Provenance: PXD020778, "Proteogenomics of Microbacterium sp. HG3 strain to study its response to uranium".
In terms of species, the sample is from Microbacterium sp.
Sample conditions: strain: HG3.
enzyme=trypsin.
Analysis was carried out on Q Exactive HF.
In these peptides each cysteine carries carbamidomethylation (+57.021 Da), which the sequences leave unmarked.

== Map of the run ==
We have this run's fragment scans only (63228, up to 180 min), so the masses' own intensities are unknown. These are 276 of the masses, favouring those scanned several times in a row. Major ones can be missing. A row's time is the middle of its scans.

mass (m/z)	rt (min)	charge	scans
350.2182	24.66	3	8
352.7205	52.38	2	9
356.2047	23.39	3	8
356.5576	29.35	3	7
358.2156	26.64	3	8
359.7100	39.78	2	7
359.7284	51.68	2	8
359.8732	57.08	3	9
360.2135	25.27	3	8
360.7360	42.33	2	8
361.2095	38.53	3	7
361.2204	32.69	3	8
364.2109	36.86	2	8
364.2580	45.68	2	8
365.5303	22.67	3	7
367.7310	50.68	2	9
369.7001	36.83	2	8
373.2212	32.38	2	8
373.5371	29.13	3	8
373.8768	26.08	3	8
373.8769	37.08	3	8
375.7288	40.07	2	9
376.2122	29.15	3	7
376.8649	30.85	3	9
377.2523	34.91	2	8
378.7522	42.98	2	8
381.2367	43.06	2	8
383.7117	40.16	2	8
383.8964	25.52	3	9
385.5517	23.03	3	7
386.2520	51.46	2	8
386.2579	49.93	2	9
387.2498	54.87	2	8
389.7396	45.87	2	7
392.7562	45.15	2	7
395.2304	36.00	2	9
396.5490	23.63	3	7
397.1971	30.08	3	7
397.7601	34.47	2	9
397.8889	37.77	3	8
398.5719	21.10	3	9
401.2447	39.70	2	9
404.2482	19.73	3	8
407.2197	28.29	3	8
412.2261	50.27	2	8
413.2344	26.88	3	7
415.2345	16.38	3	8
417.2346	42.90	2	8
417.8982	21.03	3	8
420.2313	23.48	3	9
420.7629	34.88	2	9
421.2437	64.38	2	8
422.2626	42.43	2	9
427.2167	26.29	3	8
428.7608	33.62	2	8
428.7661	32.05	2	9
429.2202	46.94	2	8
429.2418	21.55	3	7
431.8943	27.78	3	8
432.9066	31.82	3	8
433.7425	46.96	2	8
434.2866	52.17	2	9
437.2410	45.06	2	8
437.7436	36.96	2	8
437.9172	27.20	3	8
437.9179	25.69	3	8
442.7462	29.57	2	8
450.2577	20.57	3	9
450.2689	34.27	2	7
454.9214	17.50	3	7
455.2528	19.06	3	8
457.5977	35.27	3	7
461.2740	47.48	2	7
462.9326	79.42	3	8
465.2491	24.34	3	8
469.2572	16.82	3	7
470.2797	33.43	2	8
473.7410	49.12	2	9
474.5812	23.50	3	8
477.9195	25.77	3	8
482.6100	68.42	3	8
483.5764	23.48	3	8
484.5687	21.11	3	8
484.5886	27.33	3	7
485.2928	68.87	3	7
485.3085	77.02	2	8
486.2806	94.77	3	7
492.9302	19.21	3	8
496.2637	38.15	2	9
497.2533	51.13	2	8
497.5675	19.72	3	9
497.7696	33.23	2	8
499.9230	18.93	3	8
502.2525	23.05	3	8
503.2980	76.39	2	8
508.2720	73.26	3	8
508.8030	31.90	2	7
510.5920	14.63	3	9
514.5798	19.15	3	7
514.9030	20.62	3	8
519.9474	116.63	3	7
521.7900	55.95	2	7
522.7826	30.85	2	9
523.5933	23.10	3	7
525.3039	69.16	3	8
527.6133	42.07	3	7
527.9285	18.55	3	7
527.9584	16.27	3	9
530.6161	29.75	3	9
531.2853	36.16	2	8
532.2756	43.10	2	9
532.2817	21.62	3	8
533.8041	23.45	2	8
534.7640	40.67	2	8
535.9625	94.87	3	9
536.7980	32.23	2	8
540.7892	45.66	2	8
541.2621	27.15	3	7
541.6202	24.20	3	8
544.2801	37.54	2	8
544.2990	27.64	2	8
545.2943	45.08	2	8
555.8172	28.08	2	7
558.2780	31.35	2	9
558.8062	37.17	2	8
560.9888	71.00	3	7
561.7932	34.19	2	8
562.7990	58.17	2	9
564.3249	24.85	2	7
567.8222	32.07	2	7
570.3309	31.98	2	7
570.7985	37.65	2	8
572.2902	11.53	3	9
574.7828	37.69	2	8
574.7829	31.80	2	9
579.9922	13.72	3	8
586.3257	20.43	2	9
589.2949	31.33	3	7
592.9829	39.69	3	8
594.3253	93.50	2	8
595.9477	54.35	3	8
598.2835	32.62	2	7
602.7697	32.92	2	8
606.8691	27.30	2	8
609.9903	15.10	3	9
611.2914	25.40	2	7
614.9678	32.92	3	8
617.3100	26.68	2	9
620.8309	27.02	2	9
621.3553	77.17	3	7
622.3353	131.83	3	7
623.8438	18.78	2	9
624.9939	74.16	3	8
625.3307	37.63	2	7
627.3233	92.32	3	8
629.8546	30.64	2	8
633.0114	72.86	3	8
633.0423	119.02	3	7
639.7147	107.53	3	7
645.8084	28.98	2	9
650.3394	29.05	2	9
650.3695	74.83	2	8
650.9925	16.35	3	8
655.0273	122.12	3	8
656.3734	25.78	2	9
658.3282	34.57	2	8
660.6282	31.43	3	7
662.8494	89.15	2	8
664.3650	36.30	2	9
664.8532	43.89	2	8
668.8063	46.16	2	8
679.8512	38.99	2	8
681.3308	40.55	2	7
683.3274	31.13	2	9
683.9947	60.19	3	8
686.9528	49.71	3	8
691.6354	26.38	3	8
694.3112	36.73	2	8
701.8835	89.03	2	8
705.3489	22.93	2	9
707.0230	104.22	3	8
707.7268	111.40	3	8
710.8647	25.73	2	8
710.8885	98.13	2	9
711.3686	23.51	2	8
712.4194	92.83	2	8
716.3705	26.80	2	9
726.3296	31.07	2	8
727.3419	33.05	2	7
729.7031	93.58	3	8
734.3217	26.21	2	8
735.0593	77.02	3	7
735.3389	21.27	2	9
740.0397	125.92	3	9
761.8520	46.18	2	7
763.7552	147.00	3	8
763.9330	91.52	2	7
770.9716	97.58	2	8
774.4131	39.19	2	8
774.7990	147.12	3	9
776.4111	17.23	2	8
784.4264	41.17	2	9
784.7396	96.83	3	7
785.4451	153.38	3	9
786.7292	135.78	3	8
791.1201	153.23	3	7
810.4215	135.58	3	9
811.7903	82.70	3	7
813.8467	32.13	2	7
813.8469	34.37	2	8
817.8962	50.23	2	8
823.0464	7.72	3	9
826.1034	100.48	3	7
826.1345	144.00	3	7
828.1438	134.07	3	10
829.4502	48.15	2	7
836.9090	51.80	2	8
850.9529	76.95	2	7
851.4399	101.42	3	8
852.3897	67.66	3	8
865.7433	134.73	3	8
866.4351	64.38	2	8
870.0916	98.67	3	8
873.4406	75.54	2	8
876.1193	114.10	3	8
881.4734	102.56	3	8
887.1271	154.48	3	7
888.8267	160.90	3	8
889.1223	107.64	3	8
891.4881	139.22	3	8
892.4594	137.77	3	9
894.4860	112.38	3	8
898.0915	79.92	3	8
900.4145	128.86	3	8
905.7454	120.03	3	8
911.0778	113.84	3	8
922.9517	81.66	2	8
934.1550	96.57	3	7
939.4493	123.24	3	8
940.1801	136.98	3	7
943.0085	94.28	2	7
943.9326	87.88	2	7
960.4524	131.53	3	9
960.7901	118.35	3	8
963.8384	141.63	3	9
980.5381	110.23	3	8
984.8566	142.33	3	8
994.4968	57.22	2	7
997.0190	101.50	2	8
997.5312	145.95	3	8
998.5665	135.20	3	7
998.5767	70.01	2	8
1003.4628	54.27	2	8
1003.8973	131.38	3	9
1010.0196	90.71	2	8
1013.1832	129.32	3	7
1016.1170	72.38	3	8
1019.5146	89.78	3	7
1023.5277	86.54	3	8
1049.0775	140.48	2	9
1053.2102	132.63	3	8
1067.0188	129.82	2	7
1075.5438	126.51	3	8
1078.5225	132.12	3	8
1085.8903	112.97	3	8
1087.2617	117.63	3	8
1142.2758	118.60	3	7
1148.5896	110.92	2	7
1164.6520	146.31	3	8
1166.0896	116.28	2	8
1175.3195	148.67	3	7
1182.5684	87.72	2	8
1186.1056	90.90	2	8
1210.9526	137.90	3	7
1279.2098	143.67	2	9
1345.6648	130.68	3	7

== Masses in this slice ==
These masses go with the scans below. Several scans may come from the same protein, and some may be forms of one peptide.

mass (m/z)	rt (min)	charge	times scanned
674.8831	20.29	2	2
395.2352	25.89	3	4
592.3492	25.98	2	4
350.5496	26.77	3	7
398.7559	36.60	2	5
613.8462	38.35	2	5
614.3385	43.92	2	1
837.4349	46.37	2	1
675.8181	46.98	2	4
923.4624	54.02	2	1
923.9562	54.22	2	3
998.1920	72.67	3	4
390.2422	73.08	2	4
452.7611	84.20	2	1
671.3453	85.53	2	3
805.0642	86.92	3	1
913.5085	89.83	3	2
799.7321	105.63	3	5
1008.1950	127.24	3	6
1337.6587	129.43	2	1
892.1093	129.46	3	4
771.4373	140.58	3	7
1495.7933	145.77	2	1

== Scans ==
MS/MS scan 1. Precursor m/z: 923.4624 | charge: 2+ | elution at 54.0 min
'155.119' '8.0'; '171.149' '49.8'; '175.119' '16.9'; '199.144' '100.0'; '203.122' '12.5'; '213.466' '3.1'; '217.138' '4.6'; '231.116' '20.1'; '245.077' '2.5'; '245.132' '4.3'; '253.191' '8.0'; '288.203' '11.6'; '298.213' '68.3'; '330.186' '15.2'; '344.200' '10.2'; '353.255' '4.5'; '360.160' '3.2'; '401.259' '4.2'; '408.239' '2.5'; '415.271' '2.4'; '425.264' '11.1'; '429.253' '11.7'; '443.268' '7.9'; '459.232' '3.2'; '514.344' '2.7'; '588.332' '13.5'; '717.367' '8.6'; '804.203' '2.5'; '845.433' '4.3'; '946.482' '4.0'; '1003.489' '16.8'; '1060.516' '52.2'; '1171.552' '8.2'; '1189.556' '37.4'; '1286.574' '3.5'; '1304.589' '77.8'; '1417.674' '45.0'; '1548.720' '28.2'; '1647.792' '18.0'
Best candidate: VVVMLDEGGTQEYHLR
Match confidence: very strong
Fragment annotation:
| m/z | ion |
|---|---|
| 171.149 | a2 |
| 175.119 | y1 |
| 199.144 | b2 |
| 203.122 | internal-VM-CO |
| 217.138 | internal-ML-CO |
| 231.116 | internal-VM |
| 245.077 | internal-DE |
| 245.132 | internal-ML |
| 288.203 | y2 |
| 298.213 | b3 |
| 330.186 | internal-VVM |
| 344.200 | internal-VML |
| 360.160 | internal-MLD |
| 401.259 | a4 |
| 408.239 | y3-NH3 |
| 425.264 | y3 |
| 429.253 | b4 |
| 443.268 | internal-VVML |
| 588.332 | y4 |
| 717.367 | y5 |
| 845.433 | y6 |
| 946.482 | y7 |
| 1003.489 | y8 |
| 1060.516 | y9 |
| 1171.552 | y10-H2O |
| 1189.556 | y10 |
| 1286.574 | y11-H2O |
| 1304.589 | y11 |
| 1417.674 | y12 |
| 1548.720 | y13 |
| 1647.792 | y14 |

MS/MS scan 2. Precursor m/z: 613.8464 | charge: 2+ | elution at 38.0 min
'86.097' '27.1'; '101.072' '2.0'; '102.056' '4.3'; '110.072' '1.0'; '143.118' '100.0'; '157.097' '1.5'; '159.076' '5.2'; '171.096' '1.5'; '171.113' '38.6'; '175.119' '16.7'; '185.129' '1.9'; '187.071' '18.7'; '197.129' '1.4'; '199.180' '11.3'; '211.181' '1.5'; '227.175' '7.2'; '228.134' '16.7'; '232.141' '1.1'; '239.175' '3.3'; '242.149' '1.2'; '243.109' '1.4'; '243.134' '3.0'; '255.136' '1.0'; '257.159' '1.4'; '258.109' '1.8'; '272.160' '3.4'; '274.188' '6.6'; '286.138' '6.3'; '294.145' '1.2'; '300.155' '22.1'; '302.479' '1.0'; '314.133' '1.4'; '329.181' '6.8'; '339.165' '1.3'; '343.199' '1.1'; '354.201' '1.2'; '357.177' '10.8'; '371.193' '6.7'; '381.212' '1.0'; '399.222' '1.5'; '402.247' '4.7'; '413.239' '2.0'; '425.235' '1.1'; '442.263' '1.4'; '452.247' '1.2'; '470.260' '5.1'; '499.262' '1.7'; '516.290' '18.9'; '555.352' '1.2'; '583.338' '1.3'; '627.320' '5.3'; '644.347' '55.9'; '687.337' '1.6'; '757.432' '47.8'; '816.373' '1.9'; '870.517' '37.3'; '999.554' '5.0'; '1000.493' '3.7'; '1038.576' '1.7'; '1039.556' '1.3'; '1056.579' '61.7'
Best candidate: AVGELIQNQVR
Match confidence: very strong
Fragment annotation:
| m/z | ion |
|---|---|
| 86.097 | L/I immonium |
| 101.072 | Q immonium |
| 102.056 | E immonium |
| 143.118 | a2 |
| 157.097 | internal-VG |
| 159.076 | internal-GE-CO |
| 171.113 | b2 |
| 175.119 | y1 |
| 187.071 | internal-GE |
| 199.180 | internal-LI-CO |
| 227.175 | internal-LI |
| 228.134 | b3 |
| 242.149 | internal-IQ |
| 243.109 | internal-QN |
| 243.134 | internal-EL |
| 257.159 | y2-NH3 |
| 274.188 | y2 |
| 286.138 | internal-VGE |
| 300.155 | internal-GEL |
| 329.181 | a4 |
| 339.165 | b4-H2O |
| 357.177 | b4 |
| 399.222 | internal-VGEL |
| 402.247 | y3 |
| 413.239 | internal-GELI |
| 442.263 | a5 |
| 452.247 | b5-H2O |
| 470.260 | b5 |
| 499.262 | y4-NH3 |
| 516.290 | y4 |
| 627.320 | y5-NH3 |
| 644.347 | y5 |
| 757.432 | y6 |
| 870.517 | y7 |
| 999.554 | y8 |
| 1038.576 | y9-H2O |
| 1039.556 | y9-NH3 |
| 1056.579 | y9 |

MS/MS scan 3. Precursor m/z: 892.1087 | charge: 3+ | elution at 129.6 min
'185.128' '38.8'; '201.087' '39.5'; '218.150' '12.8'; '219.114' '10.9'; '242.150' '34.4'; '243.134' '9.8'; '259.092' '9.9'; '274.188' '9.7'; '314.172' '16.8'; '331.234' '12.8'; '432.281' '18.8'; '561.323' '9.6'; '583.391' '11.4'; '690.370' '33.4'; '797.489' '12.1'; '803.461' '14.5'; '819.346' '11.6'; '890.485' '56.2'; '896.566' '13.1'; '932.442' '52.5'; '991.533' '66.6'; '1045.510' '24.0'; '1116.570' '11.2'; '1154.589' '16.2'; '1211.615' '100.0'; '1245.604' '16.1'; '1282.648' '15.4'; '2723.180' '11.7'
Best candidate: ALGMTSEEILAEFAGYTSIEETLAK
Match confidence: very strong
Fragment annotation:
| m/z | ion |
|---|---|
| 185.128 | b2 |
| 201.087 | internal-AE |
| 218.150 | y2 |
| 219.114 | internal-FA |
| 242.150 | b3 |
| 243.134 | internal-EI |
| 259.092 | internal-EE |
| 314.172 | internal-LAE |
| 331.234 | y3 |
| 432.281 | y4 |
| 561.323 | y5 |
| 690.370 | y6 |
| 803.461 | y7 |
| 819.346 | b8 |
| 890.485 | y8 |
| 932.442 | b9 |
| 991.533 | y9 |
| 1045.510 | b10 |
| 1116.570 | b11 |
| 1154.589 | y10 |
| 1211.615 | y11 |
| 1245.604 | b12 |
| 1282.648 | y12 |

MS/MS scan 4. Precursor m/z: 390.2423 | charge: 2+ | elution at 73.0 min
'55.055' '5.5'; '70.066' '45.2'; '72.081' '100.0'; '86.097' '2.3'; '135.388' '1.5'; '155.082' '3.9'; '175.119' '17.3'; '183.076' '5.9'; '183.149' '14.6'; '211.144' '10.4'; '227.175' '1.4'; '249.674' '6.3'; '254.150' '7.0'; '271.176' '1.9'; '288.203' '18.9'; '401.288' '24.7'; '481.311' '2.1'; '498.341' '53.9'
Best candidate: [Gln->pyro-Glu]-QAVPLLR
Match confidence: very strong
Fragment annotation:
| m/z | ion |
|---|---|
| 70.066 | P immonium |
| 72.081 | V immonium |
| 86.097 | L/I immonium |
| 155.082 | a2 |
| 175.119 | y1 |
| 183.076 | b2 |
| 183.149 | internal-PL-CO |
| 211.144 | internal-PL |
| 227.175 | internal-LL |
| 249.674 | y4++ |
| 254.150 | a3 |
| 271.176 | y2-NH3 |
| 288.203 | y2 |
| 401.288 | y3 |
| 481.311 | y4-NH3 |
| 498.341 | y4 |

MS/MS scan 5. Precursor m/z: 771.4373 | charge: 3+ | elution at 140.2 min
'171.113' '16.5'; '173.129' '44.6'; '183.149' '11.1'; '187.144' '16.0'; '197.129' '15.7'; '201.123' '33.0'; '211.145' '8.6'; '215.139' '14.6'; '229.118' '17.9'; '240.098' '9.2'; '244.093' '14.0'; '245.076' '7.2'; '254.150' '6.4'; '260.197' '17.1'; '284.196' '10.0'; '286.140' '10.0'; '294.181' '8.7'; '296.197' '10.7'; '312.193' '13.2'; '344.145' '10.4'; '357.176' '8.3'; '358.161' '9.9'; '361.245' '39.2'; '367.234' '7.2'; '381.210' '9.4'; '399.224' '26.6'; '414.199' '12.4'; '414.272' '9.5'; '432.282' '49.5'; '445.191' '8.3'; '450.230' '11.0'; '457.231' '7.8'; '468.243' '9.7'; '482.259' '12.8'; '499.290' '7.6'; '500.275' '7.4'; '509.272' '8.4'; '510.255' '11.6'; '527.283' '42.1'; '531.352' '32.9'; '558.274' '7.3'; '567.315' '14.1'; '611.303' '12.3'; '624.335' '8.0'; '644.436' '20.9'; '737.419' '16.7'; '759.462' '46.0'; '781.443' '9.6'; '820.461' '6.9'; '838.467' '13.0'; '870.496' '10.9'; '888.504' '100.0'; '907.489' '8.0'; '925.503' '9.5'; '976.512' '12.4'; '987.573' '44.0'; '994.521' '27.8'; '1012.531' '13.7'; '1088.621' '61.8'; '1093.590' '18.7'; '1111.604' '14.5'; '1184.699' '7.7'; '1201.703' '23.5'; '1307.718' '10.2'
Best candidate: LGLDQPLTSSVLTVEDIVATIK
Match confidence: very strong
Fragment annotation:
| m/z | ion |
|---|---|
| 171.113 | b2 |
| 173.129 | internal-TV-CO |
| 183.149 | internal-PL-CO |
| 187.144 | internal-LT-CO |
| 197.129 | internal-LT-H2O |
| 201.123 | internal-TV |
| 211.145 | internal-PL |
| 215.139 | internal-LT |
| 229.118 | internal-LD |
| 244.093 | internal-DQ |
| 245.076 | internal-ED |
| 260.197 | y2 |
| 284.196 | b3 |
| 286.140 | internal-GLD |
| 294.181 | internal-PLT-H2O |
| 312.193 | internal-PLT |
| 344.145 | internal-VED |
| 357.176 | internal-LDQ |
| 358.161 | internal-EDI |
| 361.245 | y3 |
| 381.210 | b4-H2O |
| 399.224 | b4 |
| 414.199 | internal-GLDQ |
| 414.272 | y4-H2O |
| 432.282 | y4 |
| 445.191 | internal-TVED |
| 457.231 | internal-VEDI |
| 499.290 | a5 |
| 509.272 | b5-H2O |
| 510.255 | b5-NH3 |
| 527.283 | b5 |
| 531.352 | y5 |
| 624.335 | b6 |
| 644.436 | y6 |
| 737.419 | b7 |
| 759.462 | y7 |
| 820.461 | b8-H2O |
| 838.467 | b8 |
| 870.496 | y8-H2O |
| 888.504 | y8 |
| 907.489 | b9-H2O |
| 925.503 | b9 |
| 987.573 | y9 |
| 994.521 | b10-H2O |
| 1012.531 | b10 |
| 1088.621 | y10 |
| 1093.590 | b11-H2O |
| 1111.604 | b11 |
| 1201.703 | y11 |
| 1307.718 | b13-H2O |

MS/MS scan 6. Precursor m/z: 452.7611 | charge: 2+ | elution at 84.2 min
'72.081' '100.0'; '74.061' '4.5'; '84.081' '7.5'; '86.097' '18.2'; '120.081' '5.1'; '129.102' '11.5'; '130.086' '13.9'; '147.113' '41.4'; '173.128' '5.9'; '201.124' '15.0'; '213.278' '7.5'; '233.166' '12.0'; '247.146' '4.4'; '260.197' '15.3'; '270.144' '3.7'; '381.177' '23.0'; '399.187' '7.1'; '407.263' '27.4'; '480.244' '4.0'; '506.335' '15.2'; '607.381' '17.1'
Best candidate: [Gln->pyro-Glu]-QSVTVFLK
Match confidence: very strong
Fragment annotation:
| m/z | ion |
|---|---|
| 72.081 | V immonium |
| 74.061 | T immonium |
| 84.081 | K-NH3 immonium |
| 86.097 | L/I immonium |
| 120.081 | F immonium |
| 129.102 | y1-H2O |
| 130.086 | y1-NH3 |
| 147.113 | y1 |
| 173.128 | internal-VT-CO |
| 201.124 | internal-VT |
| 247.146 | internal-VF |
| 260.197 | y2 |
| 270.144 | a3 |
| 381.177 | b4-H2O |
| 399.187 | b4 |
| 407.263 | y3 |
| 480.244 | b5-H2O |
| 506.335 | y4 |
| 607.381 | y5 |

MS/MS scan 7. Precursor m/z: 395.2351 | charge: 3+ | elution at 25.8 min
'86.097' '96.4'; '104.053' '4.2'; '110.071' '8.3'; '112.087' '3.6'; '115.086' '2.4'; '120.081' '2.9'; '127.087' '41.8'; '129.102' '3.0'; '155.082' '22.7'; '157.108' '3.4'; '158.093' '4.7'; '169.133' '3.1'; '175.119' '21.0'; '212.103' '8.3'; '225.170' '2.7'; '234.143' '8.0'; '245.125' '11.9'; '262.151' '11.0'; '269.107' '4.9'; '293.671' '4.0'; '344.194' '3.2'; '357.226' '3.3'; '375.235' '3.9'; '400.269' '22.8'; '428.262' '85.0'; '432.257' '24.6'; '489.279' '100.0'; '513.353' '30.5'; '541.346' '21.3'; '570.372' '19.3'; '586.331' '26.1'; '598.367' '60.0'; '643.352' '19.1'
Best candidate: RLSALGPGGLSR
Match confidence: very strong
Fragment annotation:
| m/z | ion |
|---|---|
| 86.097 | L/I immonium |
| 112.087 | R-NH3 immonium |
| 127.087 | b2-NH3++ |
| 155.082 | internal-GP |
| 157.108 | y1-H2O |
| 158.093 | y1-NH3 |
| 175.119 | y1 |
| 212.103 | internal-GPG |
| 245.125 | y2-NH3 |
| 262.151 | y2 |
| 293.671 | y6++ |
| 357.226 | b3 |
| 375.235 | y3 |
| 400.269 | a4 |
| 428.262 | b4 |
| 432.257 | y4 |
| 489.279 | y5 |
| 513.353 | a5 |
| 541.346 | b5 |
| 570.372 | a6 |
| 586.331 | y6 |
| 598.367 | b6 |
| 643.352 | y7 |

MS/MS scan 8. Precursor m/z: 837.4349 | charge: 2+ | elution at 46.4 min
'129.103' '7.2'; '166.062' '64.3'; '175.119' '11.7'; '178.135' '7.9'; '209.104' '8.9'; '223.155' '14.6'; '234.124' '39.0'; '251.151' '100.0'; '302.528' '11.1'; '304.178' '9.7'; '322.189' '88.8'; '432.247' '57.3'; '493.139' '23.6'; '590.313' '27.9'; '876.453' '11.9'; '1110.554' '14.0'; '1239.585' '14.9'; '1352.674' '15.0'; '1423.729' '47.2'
Best candidate: LHAGTEETFTGIRGGK
Match confidence: weak
Fragment annotation:
| m/z | ion |
|---|---|
| 129.103 | y1-H2O |
| 209.104 | internal-HA |
| 223.155 | a2 |
| 251.151 | b2 |
| 304.178 | b3-H2O |
| 322.189 | b3 |
| 1239.585 | b12-H2O |
| 1352.674 | y13 |
| 1423.729 | y14 |

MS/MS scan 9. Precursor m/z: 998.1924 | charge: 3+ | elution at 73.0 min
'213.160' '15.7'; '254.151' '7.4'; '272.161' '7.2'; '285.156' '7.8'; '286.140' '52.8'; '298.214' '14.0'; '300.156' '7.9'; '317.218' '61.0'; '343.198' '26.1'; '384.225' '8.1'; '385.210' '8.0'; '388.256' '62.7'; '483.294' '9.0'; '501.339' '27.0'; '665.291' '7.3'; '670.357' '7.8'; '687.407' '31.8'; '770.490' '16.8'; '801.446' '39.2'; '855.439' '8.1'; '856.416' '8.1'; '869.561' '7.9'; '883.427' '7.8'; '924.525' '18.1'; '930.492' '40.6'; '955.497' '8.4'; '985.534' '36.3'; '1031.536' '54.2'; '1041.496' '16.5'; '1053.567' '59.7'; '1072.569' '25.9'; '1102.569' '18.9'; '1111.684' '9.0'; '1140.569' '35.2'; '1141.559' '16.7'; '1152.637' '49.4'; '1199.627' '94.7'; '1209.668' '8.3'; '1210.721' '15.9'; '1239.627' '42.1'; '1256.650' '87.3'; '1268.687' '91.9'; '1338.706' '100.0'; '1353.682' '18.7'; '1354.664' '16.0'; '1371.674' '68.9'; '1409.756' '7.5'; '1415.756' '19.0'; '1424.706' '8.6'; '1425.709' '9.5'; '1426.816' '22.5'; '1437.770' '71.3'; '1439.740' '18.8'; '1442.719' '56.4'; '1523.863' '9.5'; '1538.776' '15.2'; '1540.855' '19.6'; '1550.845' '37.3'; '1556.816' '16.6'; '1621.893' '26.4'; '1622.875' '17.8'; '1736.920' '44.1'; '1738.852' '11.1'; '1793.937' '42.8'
Best candidate: VVVNAGERVEVGEVIADGPATENGELALGK
Match confidence: very strong
Fragment annotation:
| m/z | ion |
|---|---|
| 213.160 | internal-VI |
| 285.156 | internal-VNA |
| 286.140 | internal-EVG |
| 298.214 | b3 |
| 300.156 | internal-IAD |
| 317.218 | y3 |
| 384.225 | internal-VVNA |
| 385.210 | internal-VEVG |
| 388.256 | y4 |
| 483.294 | b5 |
| 501.339 | y5 |
| 687.407 | y7 |
| 801.446 | y8 |
| 924.525 | b9 |
| 930.492 | y9 |
| 1031.536 | y10 |
| 1053.567 | b10 |
| 1102.569 | y11 |
| 1152.637 | b11 |
| 1199.627 | y12 |
| 1209.668 | b12 |
| 1239.627 | y13-NH3 |
| 1256.650 | y13 |
| 1338.706 | b13 |
| 1371.674 | y14 |
| 1424.706 | y15-H2O |
| 1425.709 | y15-H2O isotope |
| 1437.770 | b14 |
| 1442.719 | y15 |
| 1538.776 | y16-NH3 |
| 1550.845 | b15 |
| 1621.893 | b16 |
| 1736.920 | b17 |
| 1793.937 | b18 |
Probably mixed in: FTGEM[Oxidation]FPVSPETEAVIAR [z=2] - y9 985.534, y10 1072.569, y12 1268.687, y13 1415.756

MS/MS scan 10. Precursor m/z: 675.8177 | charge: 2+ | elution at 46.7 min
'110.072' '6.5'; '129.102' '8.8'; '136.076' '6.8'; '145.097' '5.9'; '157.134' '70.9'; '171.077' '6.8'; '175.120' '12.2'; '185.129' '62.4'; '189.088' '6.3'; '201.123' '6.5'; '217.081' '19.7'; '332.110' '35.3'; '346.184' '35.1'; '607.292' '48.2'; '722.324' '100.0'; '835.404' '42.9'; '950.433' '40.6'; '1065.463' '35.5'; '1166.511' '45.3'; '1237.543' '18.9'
Best candidate: LATDDIDNFGNR
Match confidence: very strong
Fragment annotation:
| m/z | ion |
|---|---|
| 157.134 | a2 |
| 175.120 | y1 |
| 185.129 | b2 |
| 189.088 | internal-TD-CO |
| 217.081 | internal-TD |
| 332.110 | internal-TDD |
| 346.184 | y3 |
| 607.292 | y5 |
| 722.324 | y6 |
| 835.404 | y7 |
| 950.433 | y8 |
| 1065.463 | y9 |
| 1166.511 | y10 |
| 1237.543 | y11 |

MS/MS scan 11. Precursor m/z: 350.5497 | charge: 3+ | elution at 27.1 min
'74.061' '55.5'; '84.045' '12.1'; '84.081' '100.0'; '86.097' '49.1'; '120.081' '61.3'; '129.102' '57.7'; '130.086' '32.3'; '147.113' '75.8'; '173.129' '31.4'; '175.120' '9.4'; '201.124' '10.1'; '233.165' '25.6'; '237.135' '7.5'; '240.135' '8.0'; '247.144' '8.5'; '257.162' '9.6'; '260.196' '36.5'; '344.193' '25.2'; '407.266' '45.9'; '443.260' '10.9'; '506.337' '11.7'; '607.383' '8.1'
Against scan 6, this peptide measures about 145.12 Da heavier. Shared peaks include that scan's y1, y2, y3, y4 and y5.
Best candidate: KQSVTVFLK
Match confidence: very strong
Fragment annotation:
| m/z | ion |
|---|---|
| 74.061 | y1++ |
| 84.045 | Q-NH3 immonium |
| 84.081 | K-NH3 immonium |
| 86.097 | L/I immonium |
| 120.081 | b2-H2O++ |
| 129.102 | y1-H2O |
| 130.086 | y1-NH3 |
| 147.113 | y1 |
| 173.129 | internal-VT-CO |
| 201.124 | internal-VT |
| 240.135 | b2-NH3 |
| 247.144 | internal-VF |
| 257.162 | b2 |
| 260.196 | y2 |
| 344.193 | b3 |
| 407.266 | y3 |
| 443.260 | b4 |
| 506.337 | y4 |
| 607.383 | y5 |

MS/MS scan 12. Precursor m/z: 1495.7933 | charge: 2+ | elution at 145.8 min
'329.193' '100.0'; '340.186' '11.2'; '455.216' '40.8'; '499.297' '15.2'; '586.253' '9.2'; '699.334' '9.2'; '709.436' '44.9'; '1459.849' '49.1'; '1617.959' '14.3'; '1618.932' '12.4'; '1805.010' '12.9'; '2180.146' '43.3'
Best candidate: ILPIEDMPFMADGTPVDIVLNPLGIPGR
Match confidence: weak
Fragment annotation:
| m/z | ion |
|---|---|
| 329.193 | y3 |
| 340.186 | internal-PIE |
| 455.216 | internal-PIED |
| 499.297 | y5 |
| 586.253 | internal-PIEDM |
| 709.436 | y7 |
| 1459.849 | y14 |

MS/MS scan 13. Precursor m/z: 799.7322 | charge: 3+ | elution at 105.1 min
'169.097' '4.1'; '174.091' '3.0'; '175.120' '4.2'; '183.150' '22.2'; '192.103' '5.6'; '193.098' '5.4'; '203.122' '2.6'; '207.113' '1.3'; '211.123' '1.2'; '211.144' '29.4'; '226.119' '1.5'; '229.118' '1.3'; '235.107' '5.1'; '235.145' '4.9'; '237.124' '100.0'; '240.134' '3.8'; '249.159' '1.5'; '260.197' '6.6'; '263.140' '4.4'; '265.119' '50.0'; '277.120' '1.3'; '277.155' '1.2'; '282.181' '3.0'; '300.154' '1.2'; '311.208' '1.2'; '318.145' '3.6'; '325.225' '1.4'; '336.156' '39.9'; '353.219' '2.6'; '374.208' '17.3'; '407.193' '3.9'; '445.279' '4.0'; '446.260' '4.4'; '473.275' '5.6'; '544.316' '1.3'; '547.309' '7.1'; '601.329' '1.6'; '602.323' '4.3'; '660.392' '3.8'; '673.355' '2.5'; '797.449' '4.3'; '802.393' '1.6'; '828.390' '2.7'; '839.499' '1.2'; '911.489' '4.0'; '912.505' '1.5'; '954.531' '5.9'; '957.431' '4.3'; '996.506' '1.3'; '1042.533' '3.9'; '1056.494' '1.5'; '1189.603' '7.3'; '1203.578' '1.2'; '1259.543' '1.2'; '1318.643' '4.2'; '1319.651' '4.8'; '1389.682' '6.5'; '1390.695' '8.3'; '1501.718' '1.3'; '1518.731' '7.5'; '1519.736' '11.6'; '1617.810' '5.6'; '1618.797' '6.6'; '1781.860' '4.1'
Best candidate: TYAAPLYVEAEFMNHLTGEIK
Match confidence: very strong
Fragment annotation:
| m/z | ion |
|---|---|
| 169.097 | internal-AP |
| 183.150 | internal-PL-CO |
| 207.113 | internal-YA-CO |
| 211.144 | internal-PL |
| 229.118 | internal-VE |
| 235.107 | internal-YA |
| 235.145 | internal-YV-CO |
| 237.124 | a2 |
| 240.134 | internal-AAP |
| 249.159 | internal-LY-CO |
| 260.197 | y2 |
| 263.140 | internal-YV |
| 265.119 | b2 |
| 277.120 | internal-EF |
| 277.155 | internal-LY |
| 282.181 | internal-APL |
| 300.154 | internal-VEA |
| 318.145 | b3-H2O |
| 336.156 | b3 |
| 353.219 | internal-AAPL |
| 374.208 | internal-PLY |
| 407.193 | b4 |
| 446.260 | y4 |
| 473.275 | internal-PLYV |
| 547.309 | y5 |
| 602.323 | internal-PLYVE |
| 660.392 | y6 |
| 673.355 | internal-PLYVEA |
| 797.449 | y7 |
| 911.489 | y8 |
| 1042.533 | y9 |
| 1189.603 | y10 |
| 1318.643 | y11 |
| 1319.651 | y11 isotope |
| 1389.682 | y12 |
| 1390.695 | y12 isotope |
| 1518.731 | y13 |
| 1519.736 | y13 isotope |
| 1617.810 | y14 |
Probably mixed in: ERVELLVDPGSFVEFDEYVR [z=3] - y1 175.120, y6 828.390, b7 839.499, b8 954.531, y7 957.431, y8 1056.494

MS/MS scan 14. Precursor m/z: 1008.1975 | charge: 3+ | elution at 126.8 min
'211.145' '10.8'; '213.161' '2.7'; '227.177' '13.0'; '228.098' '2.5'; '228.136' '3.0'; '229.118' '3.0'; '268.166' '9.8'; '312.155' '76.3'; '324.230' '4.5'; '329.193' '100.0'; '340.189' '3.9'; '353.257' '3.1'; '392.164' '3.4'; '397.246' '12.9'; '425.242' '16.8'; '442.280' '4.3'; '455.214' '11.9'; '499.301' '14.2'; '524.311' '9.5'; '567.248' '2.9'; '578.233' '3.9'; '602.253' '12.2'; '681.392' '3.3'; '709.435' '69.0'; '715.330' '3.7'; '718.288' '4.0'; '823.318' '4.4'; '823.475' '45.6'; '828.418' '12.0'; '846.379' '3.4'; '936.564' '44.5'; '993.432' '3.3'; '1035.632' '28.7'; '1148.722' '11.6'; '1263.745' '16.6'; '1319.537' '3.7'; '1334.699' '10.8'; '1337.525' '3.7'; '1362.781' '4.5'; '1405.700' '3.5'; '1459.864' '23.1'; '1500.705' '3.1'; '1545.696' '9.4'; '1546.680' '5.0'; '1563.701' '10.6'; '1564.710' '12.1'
Best candidate: ILPIEDM[Oxidation]PFM[Oxidation]ADGTPVDIVLNPLGIPGR
Match confidence: very strong
Fragment annotation:
| m/z | ion |
|---|---|
| 211.145 | internal-LP |
| 213.161 | internal-IV |
| 227.177 | b2 |
| 228.136 | internal-LN |
| 229.118 | internal-DI |
| 268.166 | internal-PLG |
| 312.155 | internal-PVD |
| 324.230 | b3 |
| 329.193 | y3 |
| 340.189 | internal-PIE |
| 392.164 | internal-M[Oxidation]PF |
| 425.242 | internal-PVDI |
| 442.280 | y4 |
| 455.214 | internal-PIED |
| 499.301 | y5 |
| 524.311 | internal-PVDIV |
| 578.233 | internal-PFM[Oxidation]AD |
| 602.253 | internal-PIEDM[Oxidation] |
| 681.392 | b6 |
| 709.435 | y7 |
| 823.475 | y8 |
| 828.418 | b7 |
| 936.564 | y9 |
| 1035.632 | y10 |
| 1148.722 | y11 |
| 1263.745 | y12 |
| 1459.864 | y14 |
| 1545.696 | b14-H2O |
| 1563.701 | b14 |
| 1564.710 | b14 isotope |

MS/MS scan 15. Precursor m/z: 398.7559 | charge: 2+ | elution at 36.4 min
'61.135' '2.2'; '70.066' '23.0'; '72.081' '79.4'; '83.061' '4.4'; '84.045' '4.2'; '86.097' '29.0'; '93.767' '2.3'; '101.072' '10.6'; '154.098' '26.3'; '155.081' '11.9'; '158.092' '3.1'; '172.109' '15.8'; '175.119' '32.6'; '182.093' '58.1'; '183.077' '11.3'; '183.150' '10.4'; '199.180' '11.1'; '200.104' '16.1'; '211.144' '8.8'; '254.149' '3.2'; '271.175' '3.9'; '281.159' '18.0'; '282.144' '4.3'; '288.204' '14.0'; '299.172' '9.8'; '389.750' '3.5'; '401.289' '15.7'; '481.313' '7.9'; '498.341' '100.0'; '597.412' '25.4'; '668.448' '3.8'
Compared with scan 4, the neutral mass is about 17.03 Da heavier. Shared peaks include scan 4's y1, y2, y3 and y4. Shifted by that mass: scan 4's b2 to 200.104.
Best candidate: QAVPLLR
Match confidence: very strong
Fragment annotation:
| m/z | ion |
|---|---|
| 70.066 | P immonium |
| 72.081 | V immonium |
| 84.045 | Q-NH3 immonium |
| 86.097 | L/I immonium |
| 101.072 | a1 |
| 158.092 | y1-NH3 |
| 172.109 | a2 |
| 175.119 | y1 |
| 182.093 | b2-H2O |
| 183.077 | b2-NH3 |
| 183.150 | internal-PL-CO |
| 200.104 | b2 |
| 211.144 | internal-PL |
| 271.175 | a3 |
| 281.159 | b3-H2O |
| 282.144 | b3-NH3 |
| 288.204 | y2 |
| 299.172 | b3 |
| 389.750 | prec-H2O++ |
| 401.289 | y3 |
| 481.313 | y4-NH3 |
| 498.341 | y4 |
| 597.412 | y5 |
| 668.448 | y6 |

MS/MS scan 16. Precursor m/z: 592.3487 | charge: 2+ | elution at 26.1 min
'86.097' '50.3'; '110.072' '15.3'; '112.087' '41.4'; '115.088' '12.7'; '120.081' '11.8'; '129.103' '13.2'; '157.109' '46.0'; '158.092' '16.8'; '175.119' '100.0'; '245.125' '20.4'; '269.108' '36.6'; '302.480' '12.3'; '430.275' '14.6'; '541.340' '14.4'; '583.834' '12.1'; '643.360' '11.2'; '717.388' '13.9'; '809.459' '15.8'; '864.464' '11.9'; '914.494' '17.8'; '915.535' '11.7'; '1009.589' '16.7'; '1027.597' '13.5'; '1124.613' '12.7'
Same neutral mass as scan 7, at another charge and at about the same time. Recurring here: that scan's b5, y1 and y7.
Best candidate: RLSALGPGGLSR
Match confidence: strong
Fragment annotation:
| m/z | ion |
|---|---|
| 86.097 | L/I immonium |
| 112.087 | R-NH3 immonium |
| 157.109 | y1-H2O |
| 158.092 | y1-NH3 |
| 175.119 | y1 |
| 245.125 | y2-NH3 |
| 541.340 | b5 |
| 583.834 | prec-NH3++ |
| 643.360 | y7 |
| 809.459 | b9 |
| 914.494 | y10 |
| 1009.589 | b11 |
| 1027.597 | y11 |

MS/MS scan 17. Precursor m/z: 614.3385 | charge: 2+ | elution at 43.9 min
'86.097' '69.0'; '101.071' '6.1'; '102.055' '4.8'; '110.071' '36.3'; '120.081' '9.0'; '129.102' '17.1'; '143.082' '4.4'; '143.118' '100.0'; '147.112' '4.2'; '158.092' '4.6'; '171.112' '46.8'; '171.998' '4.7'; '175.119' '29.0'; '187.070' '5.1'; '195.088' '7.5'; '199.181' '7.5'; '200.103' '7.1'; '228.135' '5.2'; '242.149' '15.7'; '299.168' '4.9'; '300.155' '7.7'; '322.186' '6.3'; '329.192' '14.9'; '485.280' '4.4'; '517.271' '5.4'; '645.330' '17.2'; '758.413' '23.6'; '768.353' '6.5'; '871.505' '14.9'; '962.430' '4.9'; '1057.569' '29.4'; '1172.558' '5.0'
Best candidate: AVGELIQNQ[Deamidated]VR
Match confidence: weak
Close rivals: AVGELIQN[Deamidated]QVR (weak)
The peaks do not settle the modification site.
Fragment annotation for the leading candidate:
| m/z | ion |
|---|---|
| 86.097 | L/I immonium |
| 101.071 | Q immonium |
| 102.055 | E immonium |
| 143.118 | a2 |
| 158.092 | y1-NH3 |
| 171.112 | b2 |
| 175.119 | y1 |
| 187.070 | internal-GE |
| 228.135 | b3 |
| 242.149 | internal-IQ |
| 300.155 | internal-GEL |
| 517.271 | y4 |
| 645.330 | y5 |
| 758.413 | y6 |
| 871.505 | y7 |
| 1057.569 | y9 |

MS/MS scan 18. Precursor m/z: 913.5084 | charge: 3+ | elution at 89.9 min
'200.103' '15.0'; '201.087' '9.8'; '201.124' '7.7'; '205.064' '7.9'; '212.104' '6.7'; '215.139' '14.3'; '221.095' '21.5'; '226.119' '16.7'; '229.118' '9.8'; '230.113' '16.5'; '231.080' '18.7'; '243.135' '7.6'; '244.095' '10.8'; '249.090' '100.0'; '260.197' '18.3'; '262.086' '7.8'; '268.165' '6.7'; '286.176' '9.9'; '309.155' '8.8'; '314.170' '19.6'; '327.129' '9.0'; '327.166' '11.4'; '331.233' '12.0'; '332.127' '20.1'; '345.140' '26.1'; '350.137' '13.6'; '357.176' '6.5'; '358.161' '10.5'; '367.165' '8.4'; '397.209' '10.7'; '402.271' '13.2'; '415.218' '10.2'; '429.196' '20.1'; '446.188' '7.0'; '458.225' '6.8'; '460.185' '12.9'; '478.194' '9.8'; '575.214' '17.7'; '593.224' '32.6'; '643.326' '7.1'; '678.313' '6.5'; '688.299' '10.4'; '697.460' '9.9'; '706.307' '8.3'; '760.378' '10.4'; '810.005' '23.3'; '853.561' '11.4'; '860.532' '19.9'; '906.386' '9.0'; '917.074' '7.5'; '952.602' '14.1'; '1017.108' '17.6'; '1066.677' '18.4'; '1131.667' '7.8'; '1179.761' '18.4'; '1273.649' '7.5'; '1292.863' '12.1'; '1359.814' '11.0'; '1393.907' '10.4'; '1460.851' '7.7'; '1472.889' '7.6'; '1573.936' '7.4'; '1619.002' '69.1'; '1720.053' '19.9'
Best candidate: M[Oxidation]TTQDIEAITPQTLINVRPVVAAIK
Match confidence: very strong
Fragment annotation:
| m/z | ion |
|---|---|
| 201.087 | internal-EA |
| 201.124 | internal-DI-CO |
| 212.104 | internal-TQ-H2O |
| 215.139 | internal-IT |
| 221.095 | a2 |
| 226.119 | internal-PQ |
| 229.118 | internal-DI |
| 230.113 | internal-TQ |
| 231.080 | b2-H2O |
| 243.135 | internal-IE |
| 244.095 | internal-QD |
| 249.090 | b2 |
| 260.197 | y2 |
| 268.165 | internal-AIT-H2O |
| 286.176 | internal-AIT |
| 309.155 | internal-TPQ-H2O |
| 314.170 | internal-IEA |
| 327.129 | internal-TQD-H2O |
| 327.166 | internal-TPQ |
| 331.233 | y3 |
| 332.127 | b3-H2O |
| 345.140 | internal-TQD |
| 350.137 | b3 |
| 357.176 | internal-QDI |
| 358.161 | internal-DIE |
| 402.271 | y4 |
| 415.218 | internal-EAIT |
| 429.196 | internal-DIEA |
| 446.188 | internal-TTQD |
| 458.225 | internal-TQDI |
| 460.185 | b4-H2O |
| 478.194 | b4 |
| 575.214 | b5-H2O |
| 593.224 | b5 |
| 678.313 | a6 |
| 688.299 | b6-H2O |
| 697.460 | y7 |
| 706.307 | b6 |
| 810.005 | y15++ |
| 853.561 | y8 |
| 860.532 | y16++ |
| 906.386 | b8 |
| 917.074 | y17++ |
| 952.602 | y18++ |
| 1017.108 | y19++ |
| 1066.677 | y10 |
| 1179.761 | y11 |
| 1292.863 | y12 |
| 1393.907 | y13 |
| 1619.002 | y15 |
| 1720.053 | y16 |

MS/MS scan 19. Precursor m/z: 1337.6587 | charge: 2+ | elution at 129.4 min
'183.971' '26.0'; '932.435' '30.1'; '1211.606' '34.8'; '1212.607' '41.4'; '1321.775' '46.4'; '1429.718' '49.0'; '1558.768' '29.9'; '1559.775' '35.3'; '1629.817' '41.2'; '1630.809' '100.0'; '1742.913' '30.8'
Best candidate: ALGMTSEEILAEFAGYTSIEETLAK
Match confidence: weak
Fragment annotation:
| m/z | ion |
|---|---|
| 932.435 | b9 |
| 1211.606 | y11 |
| 1212.607 | y11 isotope |
| 1429.718 | y13 |
| 1558.768 | y14 |
| 1559.775 | y14 isotope |
| 1629.817 | y15 |
| 1742.913 | y16 |

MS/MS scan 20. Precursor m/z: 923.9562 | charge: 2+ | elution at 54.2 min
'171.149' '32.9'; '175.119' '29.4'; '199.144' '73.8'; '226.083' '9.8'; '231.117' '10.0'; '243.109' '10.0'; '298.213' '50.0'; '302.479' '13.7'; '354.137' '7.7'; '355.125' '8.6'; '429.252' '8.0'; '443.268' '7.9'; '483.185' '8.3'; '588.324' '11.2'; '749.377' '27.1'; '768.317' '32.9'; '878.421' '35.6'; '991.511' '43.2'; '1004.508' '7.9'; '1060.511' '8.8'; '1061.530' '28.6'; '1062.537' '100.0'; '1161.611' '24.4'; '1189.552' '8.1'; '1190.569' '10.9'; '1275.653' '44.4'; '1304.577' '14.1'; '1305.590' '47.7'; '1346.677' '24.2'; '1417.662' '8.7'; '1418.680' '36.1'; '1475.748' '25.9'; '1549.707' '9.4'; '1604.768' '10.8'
Best candidate: VVVMLDEGGTQEYHLR with an M+1 precursor
Match confidence: moderate
Fragment annotation:
| m/z | ion |
|---|---|
| 171.149 | a2 |
| 175.119 | y1 |
| 199.144 | b2 |
| 298.213 | b3 |
| 429.252 | b4 |
| 443.268 | internal-VVML |
| 588.324 | y4 |
| 1060.511 | y9 |
| 1189.552 | y10 |
| 1304.577 | y11 |
| 1305.590 | y11 isotope |
| 1417.662 | y12 |

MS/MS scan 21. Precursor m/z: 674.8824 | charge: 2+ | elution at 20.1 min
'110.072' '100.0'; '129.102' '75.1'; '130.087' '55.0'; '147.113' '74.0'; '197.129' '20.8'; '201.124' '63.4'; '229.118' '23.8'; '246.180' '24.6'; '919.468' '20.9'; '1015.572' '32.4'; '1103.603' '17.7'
Best candidate: VPHGEQGTIIAVK
Match confidence: strong
Fragment annotation:
| m/z | ion |
|---|---|
| 110.072 | H immonium |
| 129.102 | y1-H2O |
| 130.087 | y1-NH3 |
| 147.113 | y1 |
| 197.129 | b2 |
| 246.180 | y2 |
| 919.468 | b9 |
| 1015.572 | y10 |
| 1103.603 | b11 |

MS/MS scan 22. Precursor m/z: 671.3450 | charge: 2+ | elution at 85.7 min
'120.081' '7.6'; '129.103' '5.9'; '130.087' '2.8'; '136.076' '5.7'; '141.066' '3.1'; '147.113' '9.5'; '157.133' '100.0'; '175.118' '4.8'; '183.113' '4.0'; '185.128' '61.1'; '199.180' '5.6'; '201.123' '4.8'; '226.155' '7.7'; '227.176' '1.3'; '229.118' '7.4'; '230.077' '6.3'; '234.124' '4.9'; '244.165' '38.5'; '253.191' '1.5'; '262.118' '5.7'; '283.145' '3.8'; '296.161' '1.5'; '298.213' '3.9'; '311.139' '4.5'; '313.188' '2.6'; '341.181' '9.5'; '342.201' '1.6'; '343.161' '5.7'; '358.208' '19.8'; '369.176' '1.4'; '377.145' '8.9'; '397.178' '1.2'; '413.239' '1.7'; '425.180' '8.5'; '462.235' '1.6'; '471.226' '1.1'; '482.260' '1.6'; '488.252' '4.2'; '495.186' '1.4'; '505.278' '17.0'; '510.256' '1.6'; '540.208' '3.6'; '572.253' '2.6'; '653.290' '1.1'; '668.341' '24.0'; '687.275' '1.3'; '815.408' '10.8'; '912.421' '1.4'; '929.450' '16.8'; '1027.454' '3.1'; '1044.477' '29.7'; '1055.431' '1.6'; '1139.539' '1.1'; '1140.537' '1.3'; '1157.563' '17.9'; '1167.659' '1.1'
Best candidate: ALLDNFYFNPK
Match confidence: very strong
Fragment annotation:
| m/z | ion |
|---|---|
| 120.081 | F immonium |
| 129.103 | y1-H2O |
| 130.087 | y1-NH3 |
| 136.076 | Y immonium |
| 147.113 | y1 |
| 157.133 | a2 |
| 185.128 | b2 |
| 199.180 | internal-LL-CO |
| 201.123 | internal-LD-CO |
| 226.155 | y2-H2O |
| 227.176 | internal-LL |
| 229.118 | internal-LD |
| 230.077 | internal-DN |
| 234.124 | internal-NF-CO |
| 244.165 | y2 |
| 262.118 | internal-NF |
| 283.145 | internal-FY-CO |
| 298.213 | b3 |
| 311.139 | internal-FY |
| 341.181 | y3-NH3 |
| 342.201 | internal-LLD |
| 343.161 | internal-LDN |
| 358.208 | y3 |
| 377.145 | internal-DNF |
| 413.239 | b4 |
| 425.180 | internal-NFY |
| 488.252 | y4-NH3 |
| 505.278 | y4 |
| 510.256 | b5-NH3 |
| 540.208 | internal-DNFY |
| 572.253 | internal-NFYF |
| 668.341 | y5 |
| 815.408 | y6 |
| 912.421 | y7-NH3 |
| 929.450 | y7 |
| 1027.454 | y8-NH3 |
| 1044.477 | y8 |
| 1140.537 | y9-NH3 |
| 1157.563 | y9 |

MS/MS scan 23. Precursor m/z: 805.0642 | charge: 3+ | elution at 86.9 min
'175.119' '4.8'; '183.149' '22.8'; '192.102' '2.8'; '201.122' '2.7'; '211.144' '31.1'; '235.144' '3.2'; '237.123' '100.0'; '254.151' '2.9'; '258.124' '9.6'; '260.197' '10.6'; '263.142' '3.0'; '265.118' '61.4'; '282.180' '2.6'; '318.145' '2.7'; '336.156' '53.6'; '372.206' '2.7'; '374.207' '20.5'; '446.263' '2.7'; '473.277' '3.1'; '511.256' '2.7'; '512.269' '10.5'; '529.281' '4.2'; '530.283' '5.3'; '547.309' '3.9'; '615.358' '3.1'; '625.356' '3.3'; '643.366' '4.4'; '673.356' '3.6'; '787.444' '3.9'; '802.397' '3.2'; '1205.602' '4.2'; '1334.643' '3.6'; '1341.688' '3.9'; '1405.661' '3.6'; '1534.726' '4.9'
Compared with scan 13, the neutral mass is about 16.00 Da heavier. The peaks in common include that scan's b2, b3, y2, y4 and y5. Moved by the same mass: that scan's y10 to 1205.602, y11 to 1334.643, y12 to 1405.661, y13 to 1534.726.
Best candidate: TYAAPLYVEAEFM[Oxidation]NHLTGEIK
Match confidence: strong
Fragment annotation:
| m/z | ion |
|---|---|
| 183.149 | internal-PL-CO |
| 211.144 | internal-PL |
| 235.144 | internal-YV-CO |
| 237.123 | a2 |
| 260.197 | y2 |
| 263.142 | internal-YV |
| 265.118 | b2 |
| 282.180 | internal-APL |
| 318.145 | b3-H2O |
| 336.156 | b3 |
| 374.207 | internal-PLY |
| 446.263 | y4 |
| 473.277 | internal-PLYV |
| 530.283 | y5-NH3 |
| 547.309 | y5 |
| 643.366 | y6-NH3 |
| 673.356 | internal-PLYVEA |
| 1205.602 | y10 |
| 1334.643 | y11 |
| 1341.688 | y12-CH4SO |
| 1405.661 | y12 |
| 1534.726 | y13 |

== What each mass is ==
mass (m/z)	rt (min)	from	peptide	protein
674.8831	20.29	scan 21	VPHGEQGTIIAVK	DNA-directed RNA polymerase subunit beta (A0ACD4B8C8)
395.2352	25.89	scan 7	RLSALGPGGLSR	DNA-directed RNA polymerase subunit beta (A0ACD4B8C8)
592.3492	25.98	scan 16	RLSALGPGGLSR	DNA-directed RNA polymerase subunit beta (A0ACD4B8C8)
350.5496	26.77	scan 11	KQSVTVFLK	DNA-directed RNA polymerase subunit beta (A0ACD4B8C8)
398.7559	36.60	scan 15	QAVPLLR	DNA-directed RNA polymerase subunit beta (A0ACD4B8C8)
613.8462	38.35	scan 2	AVGELIQNQVR	DNA-directed RNA polymerase subunit beta (A0ACD4B8C8)
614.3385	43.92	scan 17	AVGELIQNQ[Deamidated]VR (site uncertain)	DNA-directed RNA polymerase subunit beta (A0ACD4B8C8)
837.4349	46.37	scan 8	LHAGTEETFTGIRGGK (uncertain)	DNA-directed RNA polymerase subunit beta (A0ACD4B8C8), if the peptide is right
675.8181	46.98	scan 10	LATDDIDNFGNR	DNA-directed RNA polymerase subunit beta (A0ACD4B8C8)
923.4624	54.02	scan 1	VVVMLDEGGTQEYHLR	DNA-directed RNA polymerase subunit beta (A0ACD4B8C8)
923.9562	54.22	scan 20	VVVMLDEGGTQEYHLR with an M+1 precursor (uncertain)	DNA-directed RNA polymerase subunit beta (A0ACD4B8C8), if the peptide is right
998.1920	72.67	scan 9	VVVNAGERVEVGEVIADGPATENGELALGK	DNA-directed RNA polymerase subunit beta (A0ACD4B8C8)
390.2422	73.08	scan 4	[Gln->pyro-Glu]-QAVPLLR	DNA-directed RNA polymerase subunit beta (A0ACD4B8C8)
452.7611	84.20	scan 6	[Gln->pyro-Glu]-QSVTVFLK	DNA-directed RNA polymerase subunit beta (A0ACD4B8C8)
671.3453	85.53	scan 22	ALLDNFYFNPK	DNA-directed RNA polymerase subunit beta (A0ACD4B8C8)
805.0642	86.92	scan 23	TYAAPLYVEAEFM[Oxidation]NHLTGEIK	DNA-directed RNA polymerase subunit beta (A0ACD4B8C8)
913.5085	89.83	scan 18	M[Oxidation]TTQDIEAITPQTLINVRPVVAAIK	DNA-directed RNA polymerase subunit beta (A0ACD4B8C8)
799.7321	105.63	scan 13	TYAAPLYVEAEFMNHLTGEIK	DNA-directed RNA polymerase subunit beta (A0ACD4B8C8)
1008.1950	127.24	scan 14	ILPIEDM[Oxidation]PFM[Oxidation]ADGTPVDIVLNPLGIPGR	DNA-directed RNA polymerase subunit beta (A0ACD4B8C8)
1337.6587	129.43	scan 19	ALGMTSEEILAEFAGYTSIEETLAK (uncertain)	DNA-directed RNA polymerase subunit beta (A0ACD4B8C8), if the peptide is right
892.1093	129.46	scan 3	ALGMTSEEILAEFAGYTSIEETLAK	DNA-directed RNA polymerase subunit beta (A0ACD4B8C8)
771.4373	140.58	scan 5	LGLDQPLTSSVLTVEDIVATIK	DNA-directed RNA polymerase subunit beta (A0ACD4B8C8)
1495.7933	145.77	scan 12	ILPIEDMPFMADGTPVDIVLNPLGIPGR (uncertain)	DNA-directed RNA polymerase subunit beta (A0ACD4B8C8), if the peptide is right

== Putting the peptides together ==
- Scans 1, 2, 3, 4, 5, 6, 7, 9, 10, 11, 13, 14, 15, 16, 17, 18, 21, 22 and 23: 15 peptides of DNA-directed RNA polymerase subunit beta (NMQ05_03935, A0ACD4B8C8, Microbacterium maritypicum). These scans cover residues 116-136, 219-252, 282-292, 308-329, 355-366, 370-380, 394-418, 444-455, 606-612, 650-665, 680-709, 831-843 and 891-918 of its 1167 residues. Scans 8, 12, 19 and 20 may belong here too.